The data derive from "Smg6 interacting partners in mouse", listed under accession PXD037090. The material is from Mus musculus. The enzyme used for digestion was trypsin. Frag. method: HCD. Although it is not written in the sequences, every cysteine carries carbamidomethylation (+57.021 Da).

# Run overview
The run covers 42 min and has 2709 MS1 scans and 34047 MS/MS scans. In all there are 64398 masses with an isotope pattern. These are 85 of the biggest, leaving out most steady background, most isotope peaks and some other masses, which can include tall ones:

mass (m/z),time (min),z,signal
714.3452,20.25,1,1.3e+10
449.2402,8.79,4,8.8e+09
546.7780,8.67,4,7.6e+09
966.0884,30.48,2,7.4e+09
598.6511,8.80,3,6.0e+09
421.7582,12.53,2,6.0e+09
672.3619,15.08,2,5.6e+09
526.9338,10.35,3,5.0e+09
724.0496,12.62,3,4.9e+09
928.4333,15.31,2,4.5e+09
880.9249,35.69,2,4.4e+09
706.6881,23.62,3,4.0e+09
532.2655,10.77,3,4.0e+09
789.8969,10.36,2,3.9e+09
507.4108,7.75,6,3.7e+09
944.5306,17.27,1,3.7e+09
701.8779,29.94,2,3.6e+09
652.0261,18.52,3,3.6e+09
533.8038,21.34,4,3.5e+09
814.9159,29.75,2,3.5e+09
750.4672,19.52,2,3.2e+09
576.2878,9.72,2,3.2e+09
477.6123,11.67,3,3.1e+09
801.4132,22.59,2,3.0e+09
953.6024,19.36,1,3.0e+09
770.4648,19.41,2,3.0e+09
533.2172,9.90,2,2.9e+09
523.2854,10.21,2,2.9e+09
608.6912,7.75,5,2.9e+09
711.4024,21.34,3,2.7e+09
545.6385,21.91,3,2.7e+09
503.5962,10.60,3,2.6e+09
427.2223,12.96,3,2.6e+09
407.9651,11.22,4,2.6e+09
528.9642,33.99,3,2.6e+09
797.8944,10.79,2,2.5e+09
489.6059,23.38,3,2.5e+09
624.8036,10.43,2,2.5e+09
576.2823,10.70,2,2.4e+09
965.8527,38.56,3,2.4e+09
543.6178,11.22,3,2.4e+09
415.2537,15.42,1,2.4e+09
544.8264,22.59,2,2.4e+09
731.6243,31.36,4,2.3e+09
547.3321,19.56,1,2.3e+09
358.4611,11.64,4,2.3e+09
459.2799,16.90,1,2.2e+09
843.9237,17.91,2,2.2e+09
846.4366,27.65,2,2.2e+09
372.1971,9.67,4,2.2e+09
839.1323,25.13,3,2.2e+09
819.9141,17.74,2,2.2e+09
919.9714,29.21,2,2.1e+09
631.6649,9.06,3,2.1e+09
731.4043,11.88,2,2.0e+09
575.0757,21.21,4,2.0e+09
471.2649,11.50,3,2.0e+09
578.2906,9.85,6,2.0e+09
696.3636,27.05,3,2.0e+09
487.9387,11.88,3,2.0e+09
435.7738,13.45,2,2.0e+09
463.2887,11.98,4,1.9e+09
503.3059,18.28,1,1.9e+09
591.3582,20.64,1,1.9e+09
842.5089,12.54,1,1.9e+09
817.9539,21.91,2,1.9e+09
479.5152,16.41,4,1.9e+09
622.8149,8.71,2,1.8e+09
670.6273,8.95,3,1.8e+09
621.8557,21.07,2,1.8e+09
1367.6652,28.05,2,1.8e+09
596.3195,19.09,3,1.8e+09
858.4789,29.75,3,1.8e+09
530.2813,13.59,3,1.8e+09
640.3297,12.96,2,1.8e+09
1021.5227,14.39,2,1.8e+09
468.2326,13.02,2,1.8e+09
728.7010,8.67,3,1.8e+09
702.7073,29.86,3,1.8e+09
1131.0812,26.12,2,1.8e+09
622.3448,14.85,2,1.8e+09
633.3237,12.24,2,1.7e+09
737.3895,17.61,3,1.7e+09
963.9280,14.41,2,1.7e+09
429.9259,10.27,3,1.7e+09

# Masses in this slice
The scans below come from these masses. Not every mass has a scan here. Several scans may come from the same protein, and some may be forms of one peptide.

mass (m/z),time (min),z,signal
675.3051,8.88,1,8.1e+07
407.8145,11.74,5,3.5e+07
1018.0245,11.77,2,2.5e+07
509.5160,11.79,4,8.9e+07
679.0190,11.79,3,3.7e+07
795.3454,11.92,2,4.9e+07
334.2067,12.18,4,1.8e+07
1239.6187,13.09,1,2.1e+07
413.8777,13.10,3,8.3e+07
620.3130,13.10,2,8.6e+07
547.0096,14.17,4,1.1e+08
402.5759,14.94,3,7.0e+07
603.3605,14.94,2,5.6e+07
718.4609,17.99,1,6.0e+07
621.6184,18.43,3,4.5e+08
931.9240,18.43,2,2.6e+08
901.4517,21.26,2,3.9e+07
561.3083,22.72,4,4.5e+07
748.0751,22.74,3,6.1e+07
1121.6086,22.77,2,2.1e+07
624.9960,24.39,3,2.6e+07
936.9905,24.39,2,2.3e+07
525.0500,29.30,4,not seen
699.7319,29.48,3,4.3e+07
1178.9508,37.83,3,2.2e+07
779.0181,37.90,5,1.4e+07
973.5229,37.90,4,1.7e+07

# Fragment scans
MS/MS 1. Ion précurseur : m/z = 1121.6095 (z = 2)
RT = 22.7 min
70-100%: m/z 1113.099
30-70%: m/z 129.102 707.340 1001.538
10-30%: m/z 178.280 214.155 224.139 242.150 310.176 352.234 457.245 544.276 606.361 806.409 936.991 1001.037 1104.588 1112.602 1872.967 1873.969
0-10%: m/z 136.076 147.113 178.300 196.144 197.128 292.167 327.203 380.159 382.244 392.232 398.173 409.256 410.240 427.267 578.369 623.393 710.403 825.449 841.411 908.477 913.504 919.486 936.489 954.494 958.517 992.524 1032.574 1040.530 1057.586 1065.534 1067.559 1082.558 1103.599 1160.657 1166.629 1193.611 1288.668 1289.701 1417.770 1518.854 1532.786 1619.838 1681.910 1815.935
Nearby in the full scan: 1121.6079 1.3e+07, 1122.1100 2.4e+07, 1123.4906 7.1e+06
Hits:
1. QLKGPVSDQEKLLVYSFYK, 99%
Source protein: Diazepam-binding inhibitor-like 5 (Dbil5, O09035)
What each peak is: 147.113 -> y1, 310.176 -> y2, 457.245 -> y3, 544.276 -> y4, 707.340 -> y5, 806.409 -> y6, 919.486 -> y7, 1032.574 -> y8, 1160.657 -> y9, 1289.701 -> y10, 1417.770 -> y11, 1532.786 -> y12, 1619.838 -> y13, 1815.935 -> y15, 908.477 -> y15++, 1872.967 -> y16, 936.991 -> y16++, 1001.037 -> y17++, 1057.586 -> y18++, 242.150 -> b2, 427.267 -> b4, 623.393 -> b6, 825.449 -> b8, 1082.558 -> b10, 129.102 -> y1-H2O, 292.167 -> y2-H2O, 992.524 -> y17-NH3++, 224.139 -> b2-H2O, 352.234 -> b3-H2O, 409.256 -> b4-H2O, 410.240 -> b4-NH3, 606.361 -> b6-NH3, 936.489 -> b9-NH3, 1065.534 -> b10-NH3, 1193.611 -> b11-NH3, 710.403 -> b13-NH3++, 1518.854 -> b14-NH3, 1681.910 -> b15-NH3, 958.517 -> b17-NH3++, 214.155 -> a2, 1112.602 -> p-H2O++, 1113.099 -> p-NH3++, 197.128 -> internal PV, 380.159 -> internal YSF-H2O, 382.244 -> internal KGPV, 398.173 -> internal YSF, 136.076 -> immonium Y, 1001.538 -> y17++ isotope, 1873.969 -> y16 isotope

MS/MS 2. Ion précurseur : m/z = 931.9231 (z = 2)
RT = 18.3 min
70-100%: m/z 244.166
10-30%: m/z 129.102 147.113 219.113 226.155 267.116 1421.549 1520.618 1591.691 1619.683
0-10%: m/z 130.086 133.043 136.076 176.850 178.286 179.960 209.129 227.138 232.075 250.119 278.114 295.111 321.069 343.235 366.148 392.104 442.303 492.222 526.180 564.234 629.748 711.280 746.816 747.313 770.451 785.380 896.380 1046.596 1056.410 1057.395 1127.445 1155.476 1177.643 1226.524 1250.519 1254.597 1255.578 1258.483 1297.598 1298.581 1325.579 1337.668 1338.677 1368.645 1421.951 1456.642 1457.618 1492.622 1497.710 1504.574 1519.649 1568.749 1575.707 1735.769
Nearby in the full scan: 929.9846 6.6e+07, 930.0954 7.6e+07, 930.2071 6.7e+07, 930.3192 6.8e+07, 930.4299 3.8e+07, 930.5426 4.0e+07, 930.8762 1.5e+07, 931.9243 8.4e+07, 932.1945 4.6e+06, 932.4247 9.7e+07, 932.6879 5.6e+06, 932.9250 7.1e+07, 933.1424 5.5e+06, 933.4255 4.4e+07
Hits:
1. YMACCMLYRGDVVPK, 99%
Source protein: Tubulin alpha-3 chain (Tuba3a, P05214) (or a close relative)
What each peak is: 147.113 -> y1, 244.166 -> y2, 343.235 -> y3, 442.303 -> y4, 770.451 -> y7, 1046.596 -> y9, 1177.643 -> y10, 1337.668 -> y11, 1497.710 -> y12, 1568.749 -> y13, 295.111 -> b2, 366.148 -> b3, 526.180 -> b4, 1421.549 -> b11, 711.280 -> b11++, 1520.618 -> b12, 1619.683 -> b13, 129.102 -> y1-H2O, 130.086 -> y1-NH3, 226.155 -> y2-H2O, 227.138 -> y2-NH3, 267.116 -> a2, 1492.622 -> a12, 1591.691 -> a13, 232.075 -> internal AC, 321.069 -> internal CC, 392.104 -> internal ACC, 492.222 -> internal YRGD, 133.043 -> immonium C(cam), 136.076 -> immonium Y, 1338.677 -> y11 isotope

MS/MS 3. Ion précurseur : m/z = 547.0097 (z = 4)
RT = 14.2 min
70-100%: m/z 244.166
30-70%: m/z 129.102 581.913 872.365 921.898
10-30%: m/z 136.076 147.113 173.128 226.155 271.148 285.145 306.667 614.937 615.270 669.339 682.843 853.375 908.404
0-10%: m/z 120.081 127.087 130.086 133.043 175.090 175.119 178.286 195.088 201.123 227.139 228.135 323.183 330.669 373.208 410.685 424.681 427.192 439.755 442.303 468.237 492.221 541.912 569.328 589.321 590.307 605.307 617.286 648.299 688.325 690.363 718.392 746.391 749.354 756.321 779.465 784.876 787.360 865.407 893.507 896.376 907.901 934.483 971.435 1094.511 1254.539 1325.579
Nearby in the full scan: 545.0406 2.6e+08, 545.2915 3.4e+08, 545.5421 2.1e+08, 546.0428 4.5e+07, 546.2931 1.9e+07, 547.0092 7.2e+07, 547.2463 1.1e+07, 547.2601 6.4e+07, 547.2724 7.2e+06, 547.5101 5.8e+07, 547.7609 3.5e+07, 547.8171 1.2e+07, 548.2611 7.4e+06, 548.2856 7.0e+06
Compared with scan 2, the neutral mass is about 322.18 Da heavier. The peaks in common include that scan's y1, y2 and y4. Moved by the same mass, divided by the ion's charge: that scan's b2 to 617.286 (b5 here), b3 to 688.325 (b6 here), b11++ to 872.365 (b14++ here).
Hits:
1. HGKYMACCMLYRGDVVPK, 99%
Source protein: Tubulin alpha-3 chain (Tuba3a, P05214) (or a close relative)
What each peak is: 147.113 -> y1, 244.166 -> y2, 442.303 -> y4, 589.321 -> y10++, 669.339 -> y11++, 749.354 -> y12++, 784.876 -> y13++, 195.088 -> b2, 323.183 -> b3, 617.286 -> b5, 688.325 -> b6, 424.681 -> b7++, 872.365 -> b14++, 581.913 -> b14+++, 921.898 -> b15++, 614.937 -> b15+++, 971.435 -> b16++, 129.102 -> y1-H2O, 130.086 -> y1-NH3, 226.155 -> y2-H2O, 227.139 -> y2-NH3, 468.237 -> b4-H2O, 492.221 -> internal YRGD, 133.043 -> immonium C(cam), 136.076 -> immonium Y, 615.270 -> b15+++ isotope

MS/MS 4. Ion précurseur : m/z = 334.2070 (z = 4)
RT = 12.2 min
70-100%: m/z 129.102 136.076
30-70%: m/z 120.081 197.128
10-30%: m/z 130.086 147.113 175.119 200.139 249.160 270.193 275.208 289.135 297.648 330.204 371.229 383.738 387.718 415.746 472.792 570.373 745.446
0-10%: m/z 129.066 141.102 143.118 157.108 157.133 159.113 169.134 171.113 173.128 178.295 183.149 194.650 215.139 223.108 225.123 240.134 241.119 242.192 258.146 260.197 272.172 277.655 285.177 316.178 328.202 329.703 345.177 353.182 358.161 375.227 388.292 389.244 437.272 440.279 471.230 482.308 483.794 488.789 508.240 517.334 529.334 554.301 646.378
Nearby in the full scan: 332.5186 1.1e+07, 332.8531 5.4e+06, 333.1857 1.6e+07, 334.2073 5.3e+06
Hits:
1. IYIAKVEELKK, 99%
Source protein: Diazepam-binding inhibitor-like 5 (Dbil5, O09035)
What each peak is: 147.113 -> y1, 275.208 -> y2, 388.292 -> y3, 194.650 -> y3++, 517.334 -> y4, 646.378 -> y5, 745.446 -> y6, 437.272 -> y7++, 472.792 -> y8++, 529.334 -> y9++, 129.102 -> y1-H2O, 130.086 -> y1-NH3, 249.160 -> a2, 329.703 -> p-H2O++++, 358.161 -> internal VEE, 371.229 -> internal ELK, 136.076 -> immonium Y

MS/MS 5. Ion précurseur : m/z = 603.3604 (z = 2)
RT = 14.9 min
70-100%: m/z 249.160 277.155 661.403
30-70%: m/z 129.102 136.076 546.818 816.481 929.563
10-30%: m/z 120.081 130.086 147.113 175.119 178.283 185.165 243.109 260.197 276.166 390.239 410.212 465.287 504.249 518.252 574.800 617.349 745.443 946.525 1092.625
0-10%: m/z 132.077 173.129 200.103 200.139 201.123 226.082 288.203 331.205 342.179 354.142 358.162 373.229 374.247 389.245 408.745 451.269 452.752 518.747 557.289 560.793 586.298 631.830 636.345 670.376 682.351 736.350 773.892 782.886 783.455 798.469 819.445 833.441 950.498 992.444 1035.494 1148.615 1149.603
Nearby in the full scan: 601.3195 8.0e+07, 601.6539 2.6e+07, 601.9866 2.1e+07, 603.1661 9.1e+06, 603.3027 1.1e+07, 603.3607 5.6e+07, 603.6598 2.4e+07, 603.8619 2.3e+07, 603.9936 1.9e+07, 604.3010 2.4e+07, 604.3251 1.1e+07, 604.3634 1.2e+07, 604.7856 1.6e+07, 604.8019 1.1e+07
Relative to scan 4, the neutral mass is about 128.09 Da lighter. The peaks in common include that scan's y1. Shifted by that mass, divided by the ion's charge: scan 4's y3 to 260.197 (y2 here), y6 to 617.349 (y5 here), y7++ to 373.229 (y6++ here), y8++ to 408.745 (y7++ here), y9++ to 465.287 (y8++ here).
Hits:
1. IYIAKVEELK, 99%
Source protein: Diazepam-binding inhibitor-like 5 (Dbil5, O09035)
What each peak is: 147.113 -> y1, 260.197 -> y2, 617.349 -> y5, 745.443 -> y6, 373.229 -> y6++, 816.481 -> y7, 408.745 -> y7++, 929.563 -> y8, 465.287 -> y8++, 1092.625 -> y9, 546.818 -> y9++, 277.155 -> b2, 390.239 -> b3, 946.525 -> b8, 129.102 -> y1-H2O, 130.086 -> y1-NH3, 798.469 -> y7-H2O, 249.160 -> a2, 200.139 -> internal AK, 358.162 -> internal VEE, 136.076 -> immonium Y

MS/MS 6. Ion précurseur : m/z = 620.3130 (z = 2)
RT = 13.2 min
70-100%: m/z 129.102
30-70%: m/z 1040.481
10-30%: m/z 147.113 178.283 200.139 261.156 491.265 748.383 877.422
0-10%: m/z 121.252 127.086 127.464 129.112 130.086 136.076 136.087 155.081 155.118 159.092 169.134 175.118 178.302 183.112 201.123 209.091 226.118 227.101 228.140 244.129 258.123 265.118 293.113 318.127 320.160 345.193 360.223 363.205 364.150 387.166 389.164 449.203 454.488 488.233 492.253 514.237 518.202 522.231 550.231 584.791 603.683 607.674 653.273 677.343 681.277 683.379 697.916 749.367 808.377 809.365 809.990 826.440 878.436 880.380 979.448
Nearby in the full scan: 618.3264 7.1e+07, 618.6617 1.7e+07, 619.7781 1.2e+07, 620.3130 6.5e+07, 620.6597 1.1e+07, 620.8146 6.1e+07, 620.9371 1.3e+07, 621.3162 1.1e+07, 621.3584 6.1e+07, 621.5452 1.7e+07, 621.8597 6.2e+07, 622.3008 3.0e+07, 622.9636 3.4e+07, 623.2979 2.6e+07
Hits:
1. AKYEAWMVNK, 99%
Source protein: Diazepam-binding inhibitor-like 5 (Dbil5, O09035)
What each peak is: 147.113 -> y1, 261.156 -> y2, 360.223 -> y3, 491.265 -> y4, 677.343 -> y5, 748.383 -> y6, 877.422 -> y7, 1040.481 -> y8, 584.791 -> y9++, 200.139 -> b2, 363.205 -> b3, 749.367 -> b6, 129.102 -> y1-H2O, 130.086 -> y1-NH3, 244.129 -> y2-NH3, 183.112 -> b2-NH3, 345.193 -> b3-H2O, 258.123 -> internal AW, 265.118 -> internal YE-CO, 293.113 -> internal YE, 318.127 -> internal WM, 364.150 -> internal YEA, 387.166 -> internal EAW, 389.164 -> internal AWM, 488.233 -> internal AWMV, 550.231 -> internal YEAW, 136.076 -> immonium Y, 159.092 -> immonium W

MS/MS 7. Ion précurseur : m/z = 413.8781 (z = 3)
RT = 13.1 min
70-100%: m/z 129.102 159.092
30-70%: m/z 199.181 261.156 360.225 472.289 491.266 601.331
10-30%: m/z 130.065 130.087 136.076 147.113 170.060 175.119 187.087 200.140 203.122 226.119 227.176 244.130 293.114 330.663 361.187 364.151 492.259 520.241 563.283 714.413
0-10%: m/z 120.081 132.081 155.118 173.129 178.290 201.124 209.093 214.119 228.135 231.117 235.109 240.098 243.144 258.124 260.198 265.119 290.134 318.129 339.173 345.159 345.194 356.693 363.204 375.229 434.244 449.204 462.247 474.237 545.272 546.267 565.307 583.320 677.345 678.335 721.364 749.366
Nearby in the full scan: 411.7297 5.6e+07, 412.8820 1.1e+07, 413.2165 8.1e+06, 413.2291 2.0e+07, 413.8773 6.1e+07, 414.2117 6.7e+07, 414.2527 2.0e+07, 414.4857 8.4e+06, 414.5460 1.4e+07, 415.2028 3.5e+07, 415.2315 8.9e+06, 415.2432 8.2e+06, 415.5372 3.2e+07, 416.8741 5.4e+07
The same neutral mass as scan 6, in a different charge state and at about the same time. The peaks in common include that scan's b2, b3, b6, y1, y2, y3, y4 and y5.
Hits:
1. AKYEAWMVNK, 99%
Source protein: Diazepam-binding inhibitor-like 5 (Dbil5, O09035)
What each peak is: 147.113 -> y1, 261.156 -> y2, 360.225 -> y3, 491.266 -> y4, 677.345 -> y5, 339.173 -> y5++, 200.140 -> b2, 363.204 -> b3, 563.283 -> b5, 749.366 -> b6, 129.102 -> y1-H2O, 130.087 -> y1-NH3, 243.144 -> y2-H2O, 244.130 -> y2-NH3, 330.663 -> y5-NH3++, 345.194 -> b3-H2O, 474.237 -> b4-H2O, 545.272 -> b5-H2O, 721.364 -> a6, 203.122 -> internal MV-CO, 214.119 -> internal VN, 231.117 -> internal MV, 258.124 -> internal AW, 265.119 -> internal YE-CO, 290.134 -> internal WM-CO, 293.114 -> internal YE, 318.129 -> internal WM, 345.159 -> internal MVN, 364.151 -> internal YEA, 136.076 -> immonium Y, 159.092 -> immonium W

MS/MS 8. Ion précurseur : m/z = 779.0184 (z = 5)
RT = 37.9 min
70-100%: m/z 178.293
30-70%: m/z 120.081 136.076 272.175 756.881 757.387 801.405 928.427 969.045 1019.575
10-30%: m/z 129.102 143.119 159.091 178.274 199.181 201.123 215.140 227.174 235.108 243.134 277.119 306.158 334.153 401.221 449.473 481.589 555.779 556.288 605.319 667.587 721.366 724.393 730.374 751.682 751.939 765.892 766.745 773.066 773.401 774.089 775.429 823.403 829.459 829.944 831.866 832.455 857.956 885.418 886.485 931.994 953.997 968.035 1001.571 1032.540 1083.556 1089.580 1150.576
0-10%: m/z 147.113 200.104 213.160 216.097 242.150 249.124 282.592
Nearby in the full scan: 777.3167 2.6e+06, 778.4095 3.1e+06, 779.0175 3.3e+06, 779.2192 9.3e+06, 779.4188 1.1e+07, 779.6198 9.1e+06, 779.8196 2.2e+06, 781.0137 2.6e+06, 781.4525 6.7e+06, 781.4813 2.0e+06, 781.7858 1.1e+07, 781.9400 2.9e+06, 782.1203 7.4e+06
Hits:
1. TTSHGRVGATAAVYSAAILEYLTAEVLELAGNASKDLK, 90%
Source protein: Histone H2A.V (H2az2, Q3THW5) (or a close relative)
What each peak is: 147.113 -> y1, 775.429 -> y7, 832.455 -> y8, 829.944 -> y16++, 886.485 -> y17++, 968.035 -> y18++, 1032.540 -> y19++, 555.779 -> b12++, 605.319 -> b13++, 730.374 -> b15++, 765.892 -> b16++, 801.405 -> b17++, 857.956 -> b18++, 129.102 -> y1-H2O, 721.366 -> b7-H2O, 756.881 -> b16-H2O++, 757.387 -> b16-NH3++, 242.150 -> internal AAV, 136.076 -> immonium Y

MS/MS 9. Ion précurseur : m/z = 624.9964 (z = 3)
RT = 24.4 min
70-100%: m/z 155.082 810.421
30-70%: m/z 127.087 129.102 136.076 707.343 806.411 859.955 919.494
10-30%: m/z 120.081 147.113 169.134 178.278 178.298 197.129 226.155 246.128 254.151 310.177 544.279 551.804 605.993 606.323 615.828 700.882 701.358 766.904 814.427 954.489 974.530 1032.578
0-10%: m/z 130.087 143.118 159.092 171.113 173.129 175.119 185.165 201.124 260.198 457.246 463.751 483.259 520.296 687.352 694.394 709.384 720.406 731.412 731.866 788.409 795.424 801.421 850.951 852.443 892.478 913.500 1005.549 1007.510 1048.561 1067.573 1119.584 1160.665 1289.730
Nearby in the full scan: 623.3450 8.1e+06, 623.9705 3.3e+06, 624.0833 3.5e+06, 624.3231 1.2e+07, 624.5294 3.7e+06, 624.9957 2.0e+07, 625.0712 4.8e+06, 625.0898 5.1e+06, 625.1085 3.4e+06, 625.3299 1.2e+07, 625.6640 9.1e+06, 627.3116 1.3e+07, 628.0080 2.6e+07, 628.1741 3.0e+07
Relative to scan 1, the neutral mass is about 369.24 Da lighter. The peaks in common include that scan's y2, y3, y4, y5, y6, y7, y8 and y9. Moved by the same mass: that scan's b6 to 254.151 (b3 here).
Hits:
1. GPVSDQEKLLVYSFYK, 99%
Source protein: Diazepam-binding inhibitor-like 5 (Dbil5, O09035)
What each peak is: 147.113 -> y1, 310.177 -> y2, 457.246 -> y3, 544.279 -> y4, 707.343 -> y5, 806.411 -> y6, 919.494 -> y7, 1032.578 -> y8, 1160.665 -> y9, 1289.730 -> y10, 709.384 -> y11++, 766.904 -> y12++, 810.421 -> y13++, 859.955 -> y14++, 605.993 -> y15+++, 155.082 -> b2, 254.151 -> b3, 954.489 -> b9, 1067.573 -> b10, 129.102 -> y1-H2O, 130.087 -> y1-NH3, 700.882 -> y11-NH3++, 801.421 -> y13-H2O++, 850.951 -> y14-H2O++, 127.087 -> a2, 226.155 -> a3, 169.134 -> internal PV-CO, 197.129 -> internal PV, 120.081 -> immonium F, 136.076 -> immonium Y, 606.323 -> y15+++ isotope

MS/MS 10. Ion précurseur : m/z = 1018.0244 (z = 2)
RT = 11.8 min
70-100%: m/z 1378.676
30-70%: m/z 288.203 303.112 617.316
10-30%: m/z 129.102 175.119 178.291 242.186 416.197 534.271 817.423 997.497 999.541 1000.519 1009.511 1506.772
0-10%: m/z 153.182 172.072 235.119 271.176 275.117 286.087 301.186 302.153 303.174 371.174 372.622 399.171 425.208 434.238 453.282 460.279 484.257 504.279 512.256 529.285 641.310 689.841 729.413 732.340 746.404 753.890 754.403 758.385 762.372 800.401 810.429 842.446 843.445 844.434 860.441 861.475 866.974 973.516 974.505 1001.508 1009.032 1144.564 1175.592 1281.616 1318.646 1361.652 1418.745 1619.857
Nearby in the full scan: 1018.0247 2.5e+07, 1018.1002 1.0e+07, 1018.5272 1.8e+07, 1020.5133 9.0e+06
Hits:
1. NGMILKPHFHKDWQQR, 99%
Source protein: Large ribosomal subunit protein eL13 (Rpl13, P47963)
What each peak is: 175.119 -> y1, 303.174 -> y2, 617.316 -> y4, 732.340 -> y5, 860.441 -> y6, 997.497 -> y7, 1144.564 -> y8, 1281.616 -> y9, 641.310 -> y9++, 1378.676 -> y10, 689.841 -> y10++, 1506.772 -> y11, 753.890 -> y11++, 1619.857 -> y12, 810.429 -> y12++, 866.974 -> y13++, 172.072 -> b2, 303.112 -> b3, 416.197 -> b4, 529.285 -> b5, 1418.745 -> b12, 1361.652 -> y10-NH3, 286.087 -> b3-NH3, 399.171 -> b4-NH3, 512.256 -> b5-NH3, 275.117 -> a3, 1009.511 -> p-NH3++, 235.119 -> internal PH, 242.186 -> internal LK, 302.153 -> internal GMI, 762.372 -> internal PHFHKD

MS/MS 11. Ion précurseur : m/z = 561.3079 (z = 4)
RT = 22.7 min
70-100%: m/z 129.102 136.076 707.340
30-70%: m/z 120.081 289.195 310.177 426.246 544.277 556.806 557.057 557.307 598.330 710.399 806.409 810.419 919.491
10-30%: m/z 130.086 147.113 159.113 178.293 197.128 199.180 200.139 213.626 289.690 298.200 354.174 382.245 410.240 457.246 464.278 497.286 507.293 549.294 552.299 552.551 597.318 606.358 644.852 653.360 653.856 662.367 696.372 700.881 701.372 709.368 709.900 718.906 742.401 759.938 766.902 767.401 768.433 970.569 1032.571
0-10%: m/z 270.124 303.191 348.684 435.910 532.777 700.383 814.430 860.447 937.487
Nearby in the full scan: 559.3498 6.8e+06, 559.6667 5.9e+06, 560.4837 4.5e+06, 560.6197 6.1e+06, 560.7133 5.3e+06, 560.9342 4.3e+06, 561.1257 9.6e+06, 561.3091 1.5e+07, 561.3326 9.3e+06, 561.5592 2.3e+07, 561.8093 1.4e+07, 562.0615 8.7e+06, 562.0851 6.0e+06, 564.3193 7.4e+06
The same neutral mass as scan 1, at another charge and at about the same time. Recurring here: that scan's y1, y2, y3, y4, y5, y6, y7 and y8.
Hits:
1. QLKGPVSDQEKLLVYSFYK, 99%
Source protein: Diazepam-binding inhibitor-like 5 (Dbil5, O09035)
What each peak is: 147.113 -> y1, 310.177 -> y2, 457.246 -> y3, 544.277 -> y4, 707.340 -> y5, 354.174 -> y5++, 806.409 -> y6, 919.491 -> y7, 1032.571 -> y8, 766.902 -> y12++, 810.419 -> y13++, 662.367 -> b12++, 718.906 -> b13++, 129.102 -> y1-H2O, 130.086 -> y1-NH3, 700.383 -> y11-H2O++, 700.881 -> y11-NH3++, 410.240 -> b4-NH3, 507.293 -> b5-NH3, 606.358 -> b6-NH3, 303.191 -> b6-H2O++, 532.777 -> b10-H2O++, 597.318 -> b11-NH3++, 653.360 -> b12-H2O++, 653.856 -> b12-NH3++, 709.900 -> b13-H2O++, 710.399 -> b13-NH3++, 556.806 -> p-H2O++++, 557.057 -> p-NH3++++, 197.128 -> internal PV, 382.245 -> internal KGPV, 120.081 -> immonium F, 136.076 -> immonium Y, 557.307 -> p-NH3++++ isotope

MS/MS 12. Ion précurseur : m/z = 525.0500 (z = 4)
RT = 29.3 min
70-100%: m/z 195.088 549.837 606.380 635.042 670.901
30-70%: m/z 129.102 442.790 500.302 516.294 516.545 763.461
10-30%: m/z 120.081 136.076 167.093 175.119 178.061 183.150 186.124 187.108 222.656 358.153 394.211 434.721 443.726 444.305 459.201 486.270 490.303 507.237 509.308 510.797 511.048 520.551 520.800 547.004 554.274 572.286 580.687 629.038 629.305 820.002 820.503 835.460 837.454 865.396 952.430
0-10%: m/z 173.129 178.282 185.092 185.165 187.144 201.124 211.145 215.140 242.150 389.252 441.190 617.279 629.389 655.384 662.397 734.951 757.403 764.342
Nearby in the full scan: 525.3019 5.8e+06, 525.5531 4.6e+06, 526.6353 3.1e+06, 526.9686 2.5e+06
Hits:
1. GHYTIGKEIVDLVLDRIR, 99%
Source protein: Tubulin alpha-3 chain (Tuba3a, P05214)
What each peak is: 175.119 -> y1, 444.305 -> y3, 222.656 -> y3++, 442.790 -> y7++, 500.302 -> y8++, 549.837 -> y9++, 606.380 -> y10++, 670.901 -> y11++, 734.951 -> y12++, 490.303 -> y12+++, 763.461 -> y13++, 509.308 -> y13+++, 820.002 -> y14++, 547.004 -> y14+++, 580.687 -> y15+++, 635.042 -> y16+++, 510.797 -> y17++++, 195.088 -> b2, 358.153 -> b3, 459.201 -> b4, 572.286 -> b5, 629.305 -> b6, 757.403 -> b7, 443.726 -> b8++, 441.190 -> b4-H2O, 554.274 -> b5-H2O, 434.721 -> b8-H2O++, 167.093 -> a2, 520.551 -> p-H2O++++, 520.800 -> p-NH3++++, 186.124 -> internal GK, 187.144 -> internal TI-CO, 215.140 -> internal TI, 136.076 -> immonium Y, 511.048 -> y17++++ isotope, 820.503 -> y14++ isotope

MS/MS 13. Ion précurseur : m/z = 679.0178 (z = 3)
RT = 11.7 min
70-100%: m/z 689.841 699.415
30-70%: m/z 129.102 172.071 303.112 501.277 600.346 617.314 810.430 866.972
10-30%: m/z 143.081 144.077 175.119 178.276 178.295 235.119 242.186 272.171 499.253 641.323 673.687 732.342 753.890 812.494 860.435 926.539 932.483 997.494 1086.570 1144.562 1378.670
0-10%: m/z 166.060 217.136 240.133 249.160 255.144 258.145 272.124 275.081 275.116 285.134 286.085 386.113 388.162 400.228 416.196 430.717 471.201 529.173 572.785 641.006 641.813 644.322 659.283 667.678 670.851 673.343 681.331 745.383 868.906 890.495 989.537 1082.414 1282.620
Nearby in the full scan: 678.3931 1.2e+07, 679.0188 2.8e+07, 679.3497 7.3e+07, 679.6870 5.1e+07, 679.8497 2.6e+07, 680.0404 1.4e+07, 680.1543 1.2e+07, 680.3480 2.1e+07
Same neutral mass as scan 10, at another charge and at about the same time. Shared peaks include scan 10's y6, y7, y8, y10, y10++, y11++, y12++ and y13++.
Hits:
1. NGMILKPHFHKDWQQR, 99%
Source protein: Large ribosomal subunit protein eL13 (Rpl13, P47963)
What each peak is: 175.119 -> y1, 617.314 -> y4, 732.342 -> y5, 860.435 -> y6, 430.717 -> y6++, 997.494 -> y7, 499.253 -> y7++, 1144.562 -> y8, 572.785 -> y8++, 1378.670 -> y10, 689.841 -> y10++, 753.890 -> y11++, 810.430 -> y12++, 866.972 -> y13++, 641.006 -> y15+++, 172.071 -> b2, 303.112 -> b3, 416.196 -> b4, 681.331 -> y10-NH3++, 286.085 -> b3-NH3, 144.077 -> a2, 275.116 -> a3, 673.343 -> p-NH3+++, 235.119 -> internal PH, 242.186 -> internal LK, 285.134 -> internal HF

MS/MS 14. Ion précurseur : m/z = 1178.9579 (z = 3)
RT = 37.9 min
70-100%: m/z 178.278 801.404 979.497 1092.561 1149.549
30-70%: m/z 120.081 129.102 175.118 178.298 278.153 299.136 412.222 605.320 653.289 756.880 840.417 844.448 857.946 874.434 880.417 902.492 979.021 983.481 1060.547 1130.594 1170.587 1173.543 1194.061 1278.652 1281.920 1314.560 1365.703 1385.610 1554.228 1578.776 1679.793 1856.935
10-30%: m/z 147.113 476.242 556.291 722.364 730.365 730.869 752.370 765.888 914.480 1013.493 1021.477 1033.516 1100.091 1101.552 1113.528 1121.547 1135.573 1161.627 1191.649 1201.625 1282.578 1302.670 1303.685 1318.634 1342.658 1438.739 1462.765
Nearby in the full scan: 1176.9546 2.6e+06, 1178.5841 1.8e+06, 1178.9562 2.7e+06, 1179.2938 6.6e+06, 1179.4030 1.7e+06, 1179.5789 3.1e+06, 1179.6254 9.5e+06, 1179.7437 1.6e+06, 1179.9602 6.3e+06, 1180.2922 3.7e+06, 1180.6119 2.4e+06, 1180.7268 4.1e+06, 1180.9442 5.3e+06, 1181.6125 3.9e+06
Relative to scan 8, this peptide measures about 356.20 Da lighter. Recurring here: scan 8's b13++, b15++, b16++, b17++, b18++ and y1. Shifted by that mass: that scan's y8 to 476.242 (y5 here).
Hits:
1. TTSHGRVGATAAVYSAAILEYLTAEVLELAGNASK, 90%
Source protein: Histone H2A.V (H2az2, Q3THW5) (or a close relative)
What each peak is: 147.113 -> y1, 476.242 -> y5, 902.492 -> y9, 1130.594 -> y11, 1201.625 -> y12, 1302.670 -> y13, 605.320 -> b13++, 730.365 -> b15++, 765.888 -> b16++, 801.404 -> b17++, 857.946 -> b18++, 914.480 -> b19++, 979.021 -> b20++, 1060.547 -> b21++, 129.102 -> y1-H2O, 722.364 -> b7-NH3, 1092.561 -> b12-H2O, 756.880 -> b16-H2O++, 730.869 -> b15++ isotope

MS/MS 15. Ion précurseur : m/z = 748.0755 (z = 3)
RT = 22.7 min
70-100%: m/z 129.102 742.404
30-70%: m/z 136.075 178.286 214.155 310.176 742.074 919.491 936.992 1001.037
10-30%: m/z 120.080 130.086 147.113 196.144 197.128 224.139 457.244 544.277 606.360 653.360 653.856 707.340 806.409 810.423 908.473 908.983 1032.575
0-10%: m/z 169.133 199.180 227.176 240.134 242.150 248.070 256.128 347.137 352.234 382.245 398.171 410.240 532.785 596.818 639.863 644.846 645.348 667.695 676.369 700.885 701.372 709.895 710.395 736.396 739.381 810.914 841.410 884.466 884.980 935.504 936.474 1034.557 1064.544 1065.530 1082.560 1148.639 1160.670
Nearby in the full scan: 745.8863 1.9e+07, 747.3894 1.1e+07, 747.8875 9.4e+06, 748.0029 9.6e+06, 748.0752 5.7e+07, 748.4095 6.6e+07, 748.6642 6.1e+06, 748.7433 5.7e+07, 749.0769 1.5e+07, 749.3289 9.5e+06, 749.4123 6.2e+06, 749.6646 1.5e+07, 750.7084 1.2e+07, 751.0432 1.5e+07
The same neutral mass as scan 1, in a different charge state and at about the same time. Shared peaks include that scan's y5, y6, y7, y8, y9, y15++, y16++ and y17++.
Hits:
1. QLKGPVSDQEKLLVYSFYK, 99%
Source protein: Diazepam-binding inhibitor-like 5 (Dbil5, O09035)
What each peak is: 147.113 -> y1, 310.176 -> y2, 457.244 -> y3, 544.277 -> y4, 707.340 -> y5, 806.409 -> y6, 919.491 -> y7, 1032.575 -> y8, 1160.670 -> y9, 810.423 -> y13++, 908.473 -> y15++, 936.992 -> y16++, 1001.037 -> y17++, 667.695 -> y17+++, 242.150 -> b2, 129.102 -> y1-H2O, 130.086 -> y1-NH3, 224.139 -> b2-H2O, 352.234 -> b3-H2O, 410.240 -> b4-NH3, 606.360 -> b6-NH3, 936.474 -> b9-NH3, 1064.544 -> b10-H2O, 1065.530 -> b10-NH3, 596.818 -> b11-H2O++, 653.360 -> b12-H2O++, 653.856 -> b12-NH3++, 710.395 -> b13-NH3++, 884.980 -> b16-NH3++, 214.155 -> a2, 742.074 -> p-H2O+++, 742.404 -> p-NH3+++, 169.133 -> internal PV-CO, 197.128 -> internal PV, 199.180 -> internal LL-CO, 227.176 -> internal LL, 382.245 -> internal KGPV, 398.171 -> internal YSF, 120.080 -> immonium F, 136.075 -> immonium Y, 908.983 -> y15++ isotope

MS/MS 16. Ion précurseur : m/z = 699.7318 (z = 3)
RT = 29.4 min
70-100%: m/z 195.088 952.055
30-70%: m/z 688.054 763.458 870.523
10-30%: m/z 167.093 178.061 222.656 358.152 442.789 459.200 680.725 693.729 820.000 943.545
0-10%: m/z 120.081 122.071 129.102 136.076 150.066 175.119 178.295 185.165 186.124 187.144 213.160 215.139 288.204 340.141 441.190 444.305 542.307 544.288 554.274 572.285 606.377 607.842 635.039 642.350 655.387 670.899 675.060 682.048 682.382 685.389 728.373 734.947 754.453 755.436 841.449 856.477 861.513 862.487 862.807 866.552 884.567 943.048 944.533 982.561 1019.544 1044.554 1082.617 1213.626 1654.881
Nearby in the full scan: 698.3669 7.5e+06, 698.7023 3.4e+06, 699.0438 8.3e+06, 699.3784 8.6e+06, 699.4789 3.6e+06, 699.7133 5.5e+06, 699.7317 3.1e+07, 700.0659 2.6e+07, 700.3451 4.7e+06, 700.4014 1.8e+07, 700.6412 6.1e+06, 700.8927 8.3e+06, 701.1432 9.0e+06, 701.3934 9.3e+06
The same neutral mass as scan 12, at another charge and at about the same time. Recurring here: scan 12's y3++, y7++, y10++, y11++, y12++, y13++, y14++ and y16+++.
Hits:
1. GHYTIGKEIVDLVLDRIR, 99%
Source protein: Tubulin alpha-3 chain (Tuba3a, P05214)
What each peak is: 175.119 -> y1, 288.204 -> y2, 444.305 -> y3, 222.656 -> y3++, 884.567 -> y7, 442.789 -> y7++, 606.377 -> y10++, 670.899 -> y11++, 734.947 -> y12++, 763.458 -> y13++, 820.000 -> y14++, 870.523 -> y15++, 952.055 -> y16++, 635.039 -> y16+++, 680.725 -> y17+++, 195.088 -> b2, 358.152 -> b3, 459.200 -> b4, 572.285 -> b5, 1213.626 -> b11, 542.307 -> y4-NH3, 655.387 -> y5-NH3, 754.453 -> y6-NH3, 866.552 -> y7-H2O, 982.561 -> y8-NH3, 861.513 -> y15-H2O++, 943.048 -> y16-H2O++, 943.545 -> y16-NH3++, 340.141 -> b3-H2O, 441.190 -> b4-H2O, 554.274 -> b5-H2O, 167.093 -> a2, 544.288 -> a5, 693.729 -> p-H2O+++, 185.165 -> internal IV-CO, 186.124 -> internal GK, 187.144 -> internal TI-CO, 213.160 -> internal IV, 215.139 -> internal TI, 136.076 -> immonium Y

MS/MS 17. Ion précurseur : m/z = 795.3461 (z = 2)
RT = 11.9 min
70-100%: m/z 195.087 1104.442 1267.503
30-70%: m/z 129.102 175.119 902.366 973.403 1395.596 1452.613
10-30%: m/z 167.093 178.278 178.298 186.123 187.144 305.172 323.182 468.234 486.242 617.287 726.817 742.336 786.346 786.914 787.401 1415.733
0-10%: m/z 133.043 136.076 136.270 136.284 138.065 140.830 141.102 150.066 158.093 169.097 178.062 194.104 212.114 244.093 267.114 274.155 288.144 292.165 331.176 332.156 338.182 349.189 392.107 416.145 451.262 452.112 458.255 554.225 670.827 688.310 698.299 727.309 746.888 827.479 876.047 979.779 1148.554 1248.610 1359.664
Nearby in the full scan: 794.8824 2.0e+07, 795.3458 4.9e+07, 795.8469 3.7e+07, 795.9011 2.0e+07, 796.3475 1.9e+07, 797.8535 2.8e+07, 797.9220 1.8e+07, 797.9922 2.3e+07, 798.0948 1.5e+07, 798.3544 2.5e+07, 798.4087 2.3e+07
Compared with scan 3, this peptide measures about 595.33 Da lighter. Shared peaks include scan 3's b2, b3 and b5.
Hits:
1. HGKYMACCMLYR, 99%
Source protein: Tubulin alpha-3 chain (Tuba3a, P05214) (or a close relative)
What each peak is: 175.119 -> y1, 338.182 -> y2, 451.262 -> y3, 742.336 -> y5, 902.366 -> y6, 973.403 -> y7, 1104.442 -> y8, 1267.503 -> y9, 1395.596 -> y10, 698.299 -> y10++, 1452.613 -> y11, 726.817 -> y11++, 195.087 -> b2, 323.182 -> b3, 486.242 -> b4, 617.287 -> b5, 158.093 -> y1-NH3, 305.172 -> b3-H2O, 468.234 -> b4-H2O, 167.093 -> a2, 786.346 -> p-H2O++, 186.123 -> internal GK, 292.165 -> internal KY, 349.189 -> internal GKY, 392.107 -> internal ACC, 133.043 -> immonium C(cam), 136.076 -> immonium Y

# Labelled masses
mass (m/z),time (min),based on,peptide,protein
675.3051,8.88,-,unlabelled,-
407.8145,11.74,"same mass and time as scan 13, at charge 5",NGMILKPHFHKDWQQR,Rpl13
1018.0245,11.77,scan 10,NGMILKPHFHKDWQQR,Rpl13
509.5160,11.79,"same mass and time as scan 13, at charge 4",NGMILKPHFHKDWQQR,Rpl13
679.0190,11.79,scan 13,NGMILKPHFHKDWQQR,Rpl13
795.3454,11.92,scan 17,HGKYMACCMLYR,Tuba3a (or a close relative)
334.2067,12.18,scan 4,IYIAKVEELKK,Dbil5
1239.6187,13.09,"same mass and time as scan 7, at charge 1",AKYEAWMVNK,Dbil5
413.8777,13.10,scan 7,AKYEAWMVNK,Dbil5
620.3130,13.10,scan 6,AKYEAWMVNK,Dbil5
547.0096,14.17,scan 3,HGKYMACCMLYRGDVVPK,Tuba3a (or a close relative)
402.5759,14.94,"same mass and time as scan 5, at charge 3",IYIAKVEELK,Dbil5
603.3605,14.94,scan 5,IYIAKVEELK,Dbil5
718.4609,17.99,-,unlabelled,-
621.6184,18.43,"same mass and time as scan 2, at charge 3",YMACCMLYRGDVVPK,Tuba3a (or a close relative)
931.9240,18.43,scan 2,YMACCMLYRGDVVPK,Tuba3a (or a close relative)
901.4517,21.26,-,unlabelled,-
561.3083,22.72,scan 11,QLKGPVSDQEKLLVYSFYK,Dbil5
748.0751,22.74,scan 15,QLKGPVSDQEKLLVYSFYK,Dbil5
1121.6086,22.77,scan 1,QLKGPVSDQEKLLVYSFYK,Dbil5
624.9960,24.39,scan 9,GPVSDQEKLLVYSFYK,Dbil5
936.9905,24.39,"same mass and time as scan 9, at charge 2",GPVSDQEKLLVYSFYK,Dbil5
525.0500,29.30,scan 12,GHYTIGKEIVDLVLDRIR,Tuba3a
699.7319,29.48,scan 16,GHYTIGKEIVDLVLDRIR,Tuba3a
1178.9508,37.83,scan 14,TTSHGRVGATAAVYSAAILEYLTAEVLELAGNASK,H2az2 (or a close relative)
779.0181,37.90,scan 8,TTSHGRVGATAAVYSAAILEYLTAEVLELAGNASKDLK,H2az2 (or a close relative)
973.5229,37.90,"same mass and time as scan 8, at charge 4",TTSHGRVGATAAVYSAAILEYLTAEVLELAGNASKDLK,H2az2 (or a close relative)

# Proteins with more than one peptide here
- Scans 1, 4, 5, 6, 7, 9, 11 and 15: 5 peptides of Diazepam-binding inhibitor-like 5 (Dbil5, O09035). These scans cover residues 15-33, 54-63 and 73-83 of its 87 residues.
- Scans 2, 3, 12, 16 and 17: 4 peptides of Tubulin alpha-3 chain (Tuba3a, P05214). These scans cover residues 106-123 and 309-326 of its 450 residues. 3 of the peptides could also come from a close relative.
- Scans 8 and 14: 2 peptides of Histone H2A.V (H2az2, Q3THW5). These scans cover residues 41-78 of its 128 residues. Each could also come from a close relative.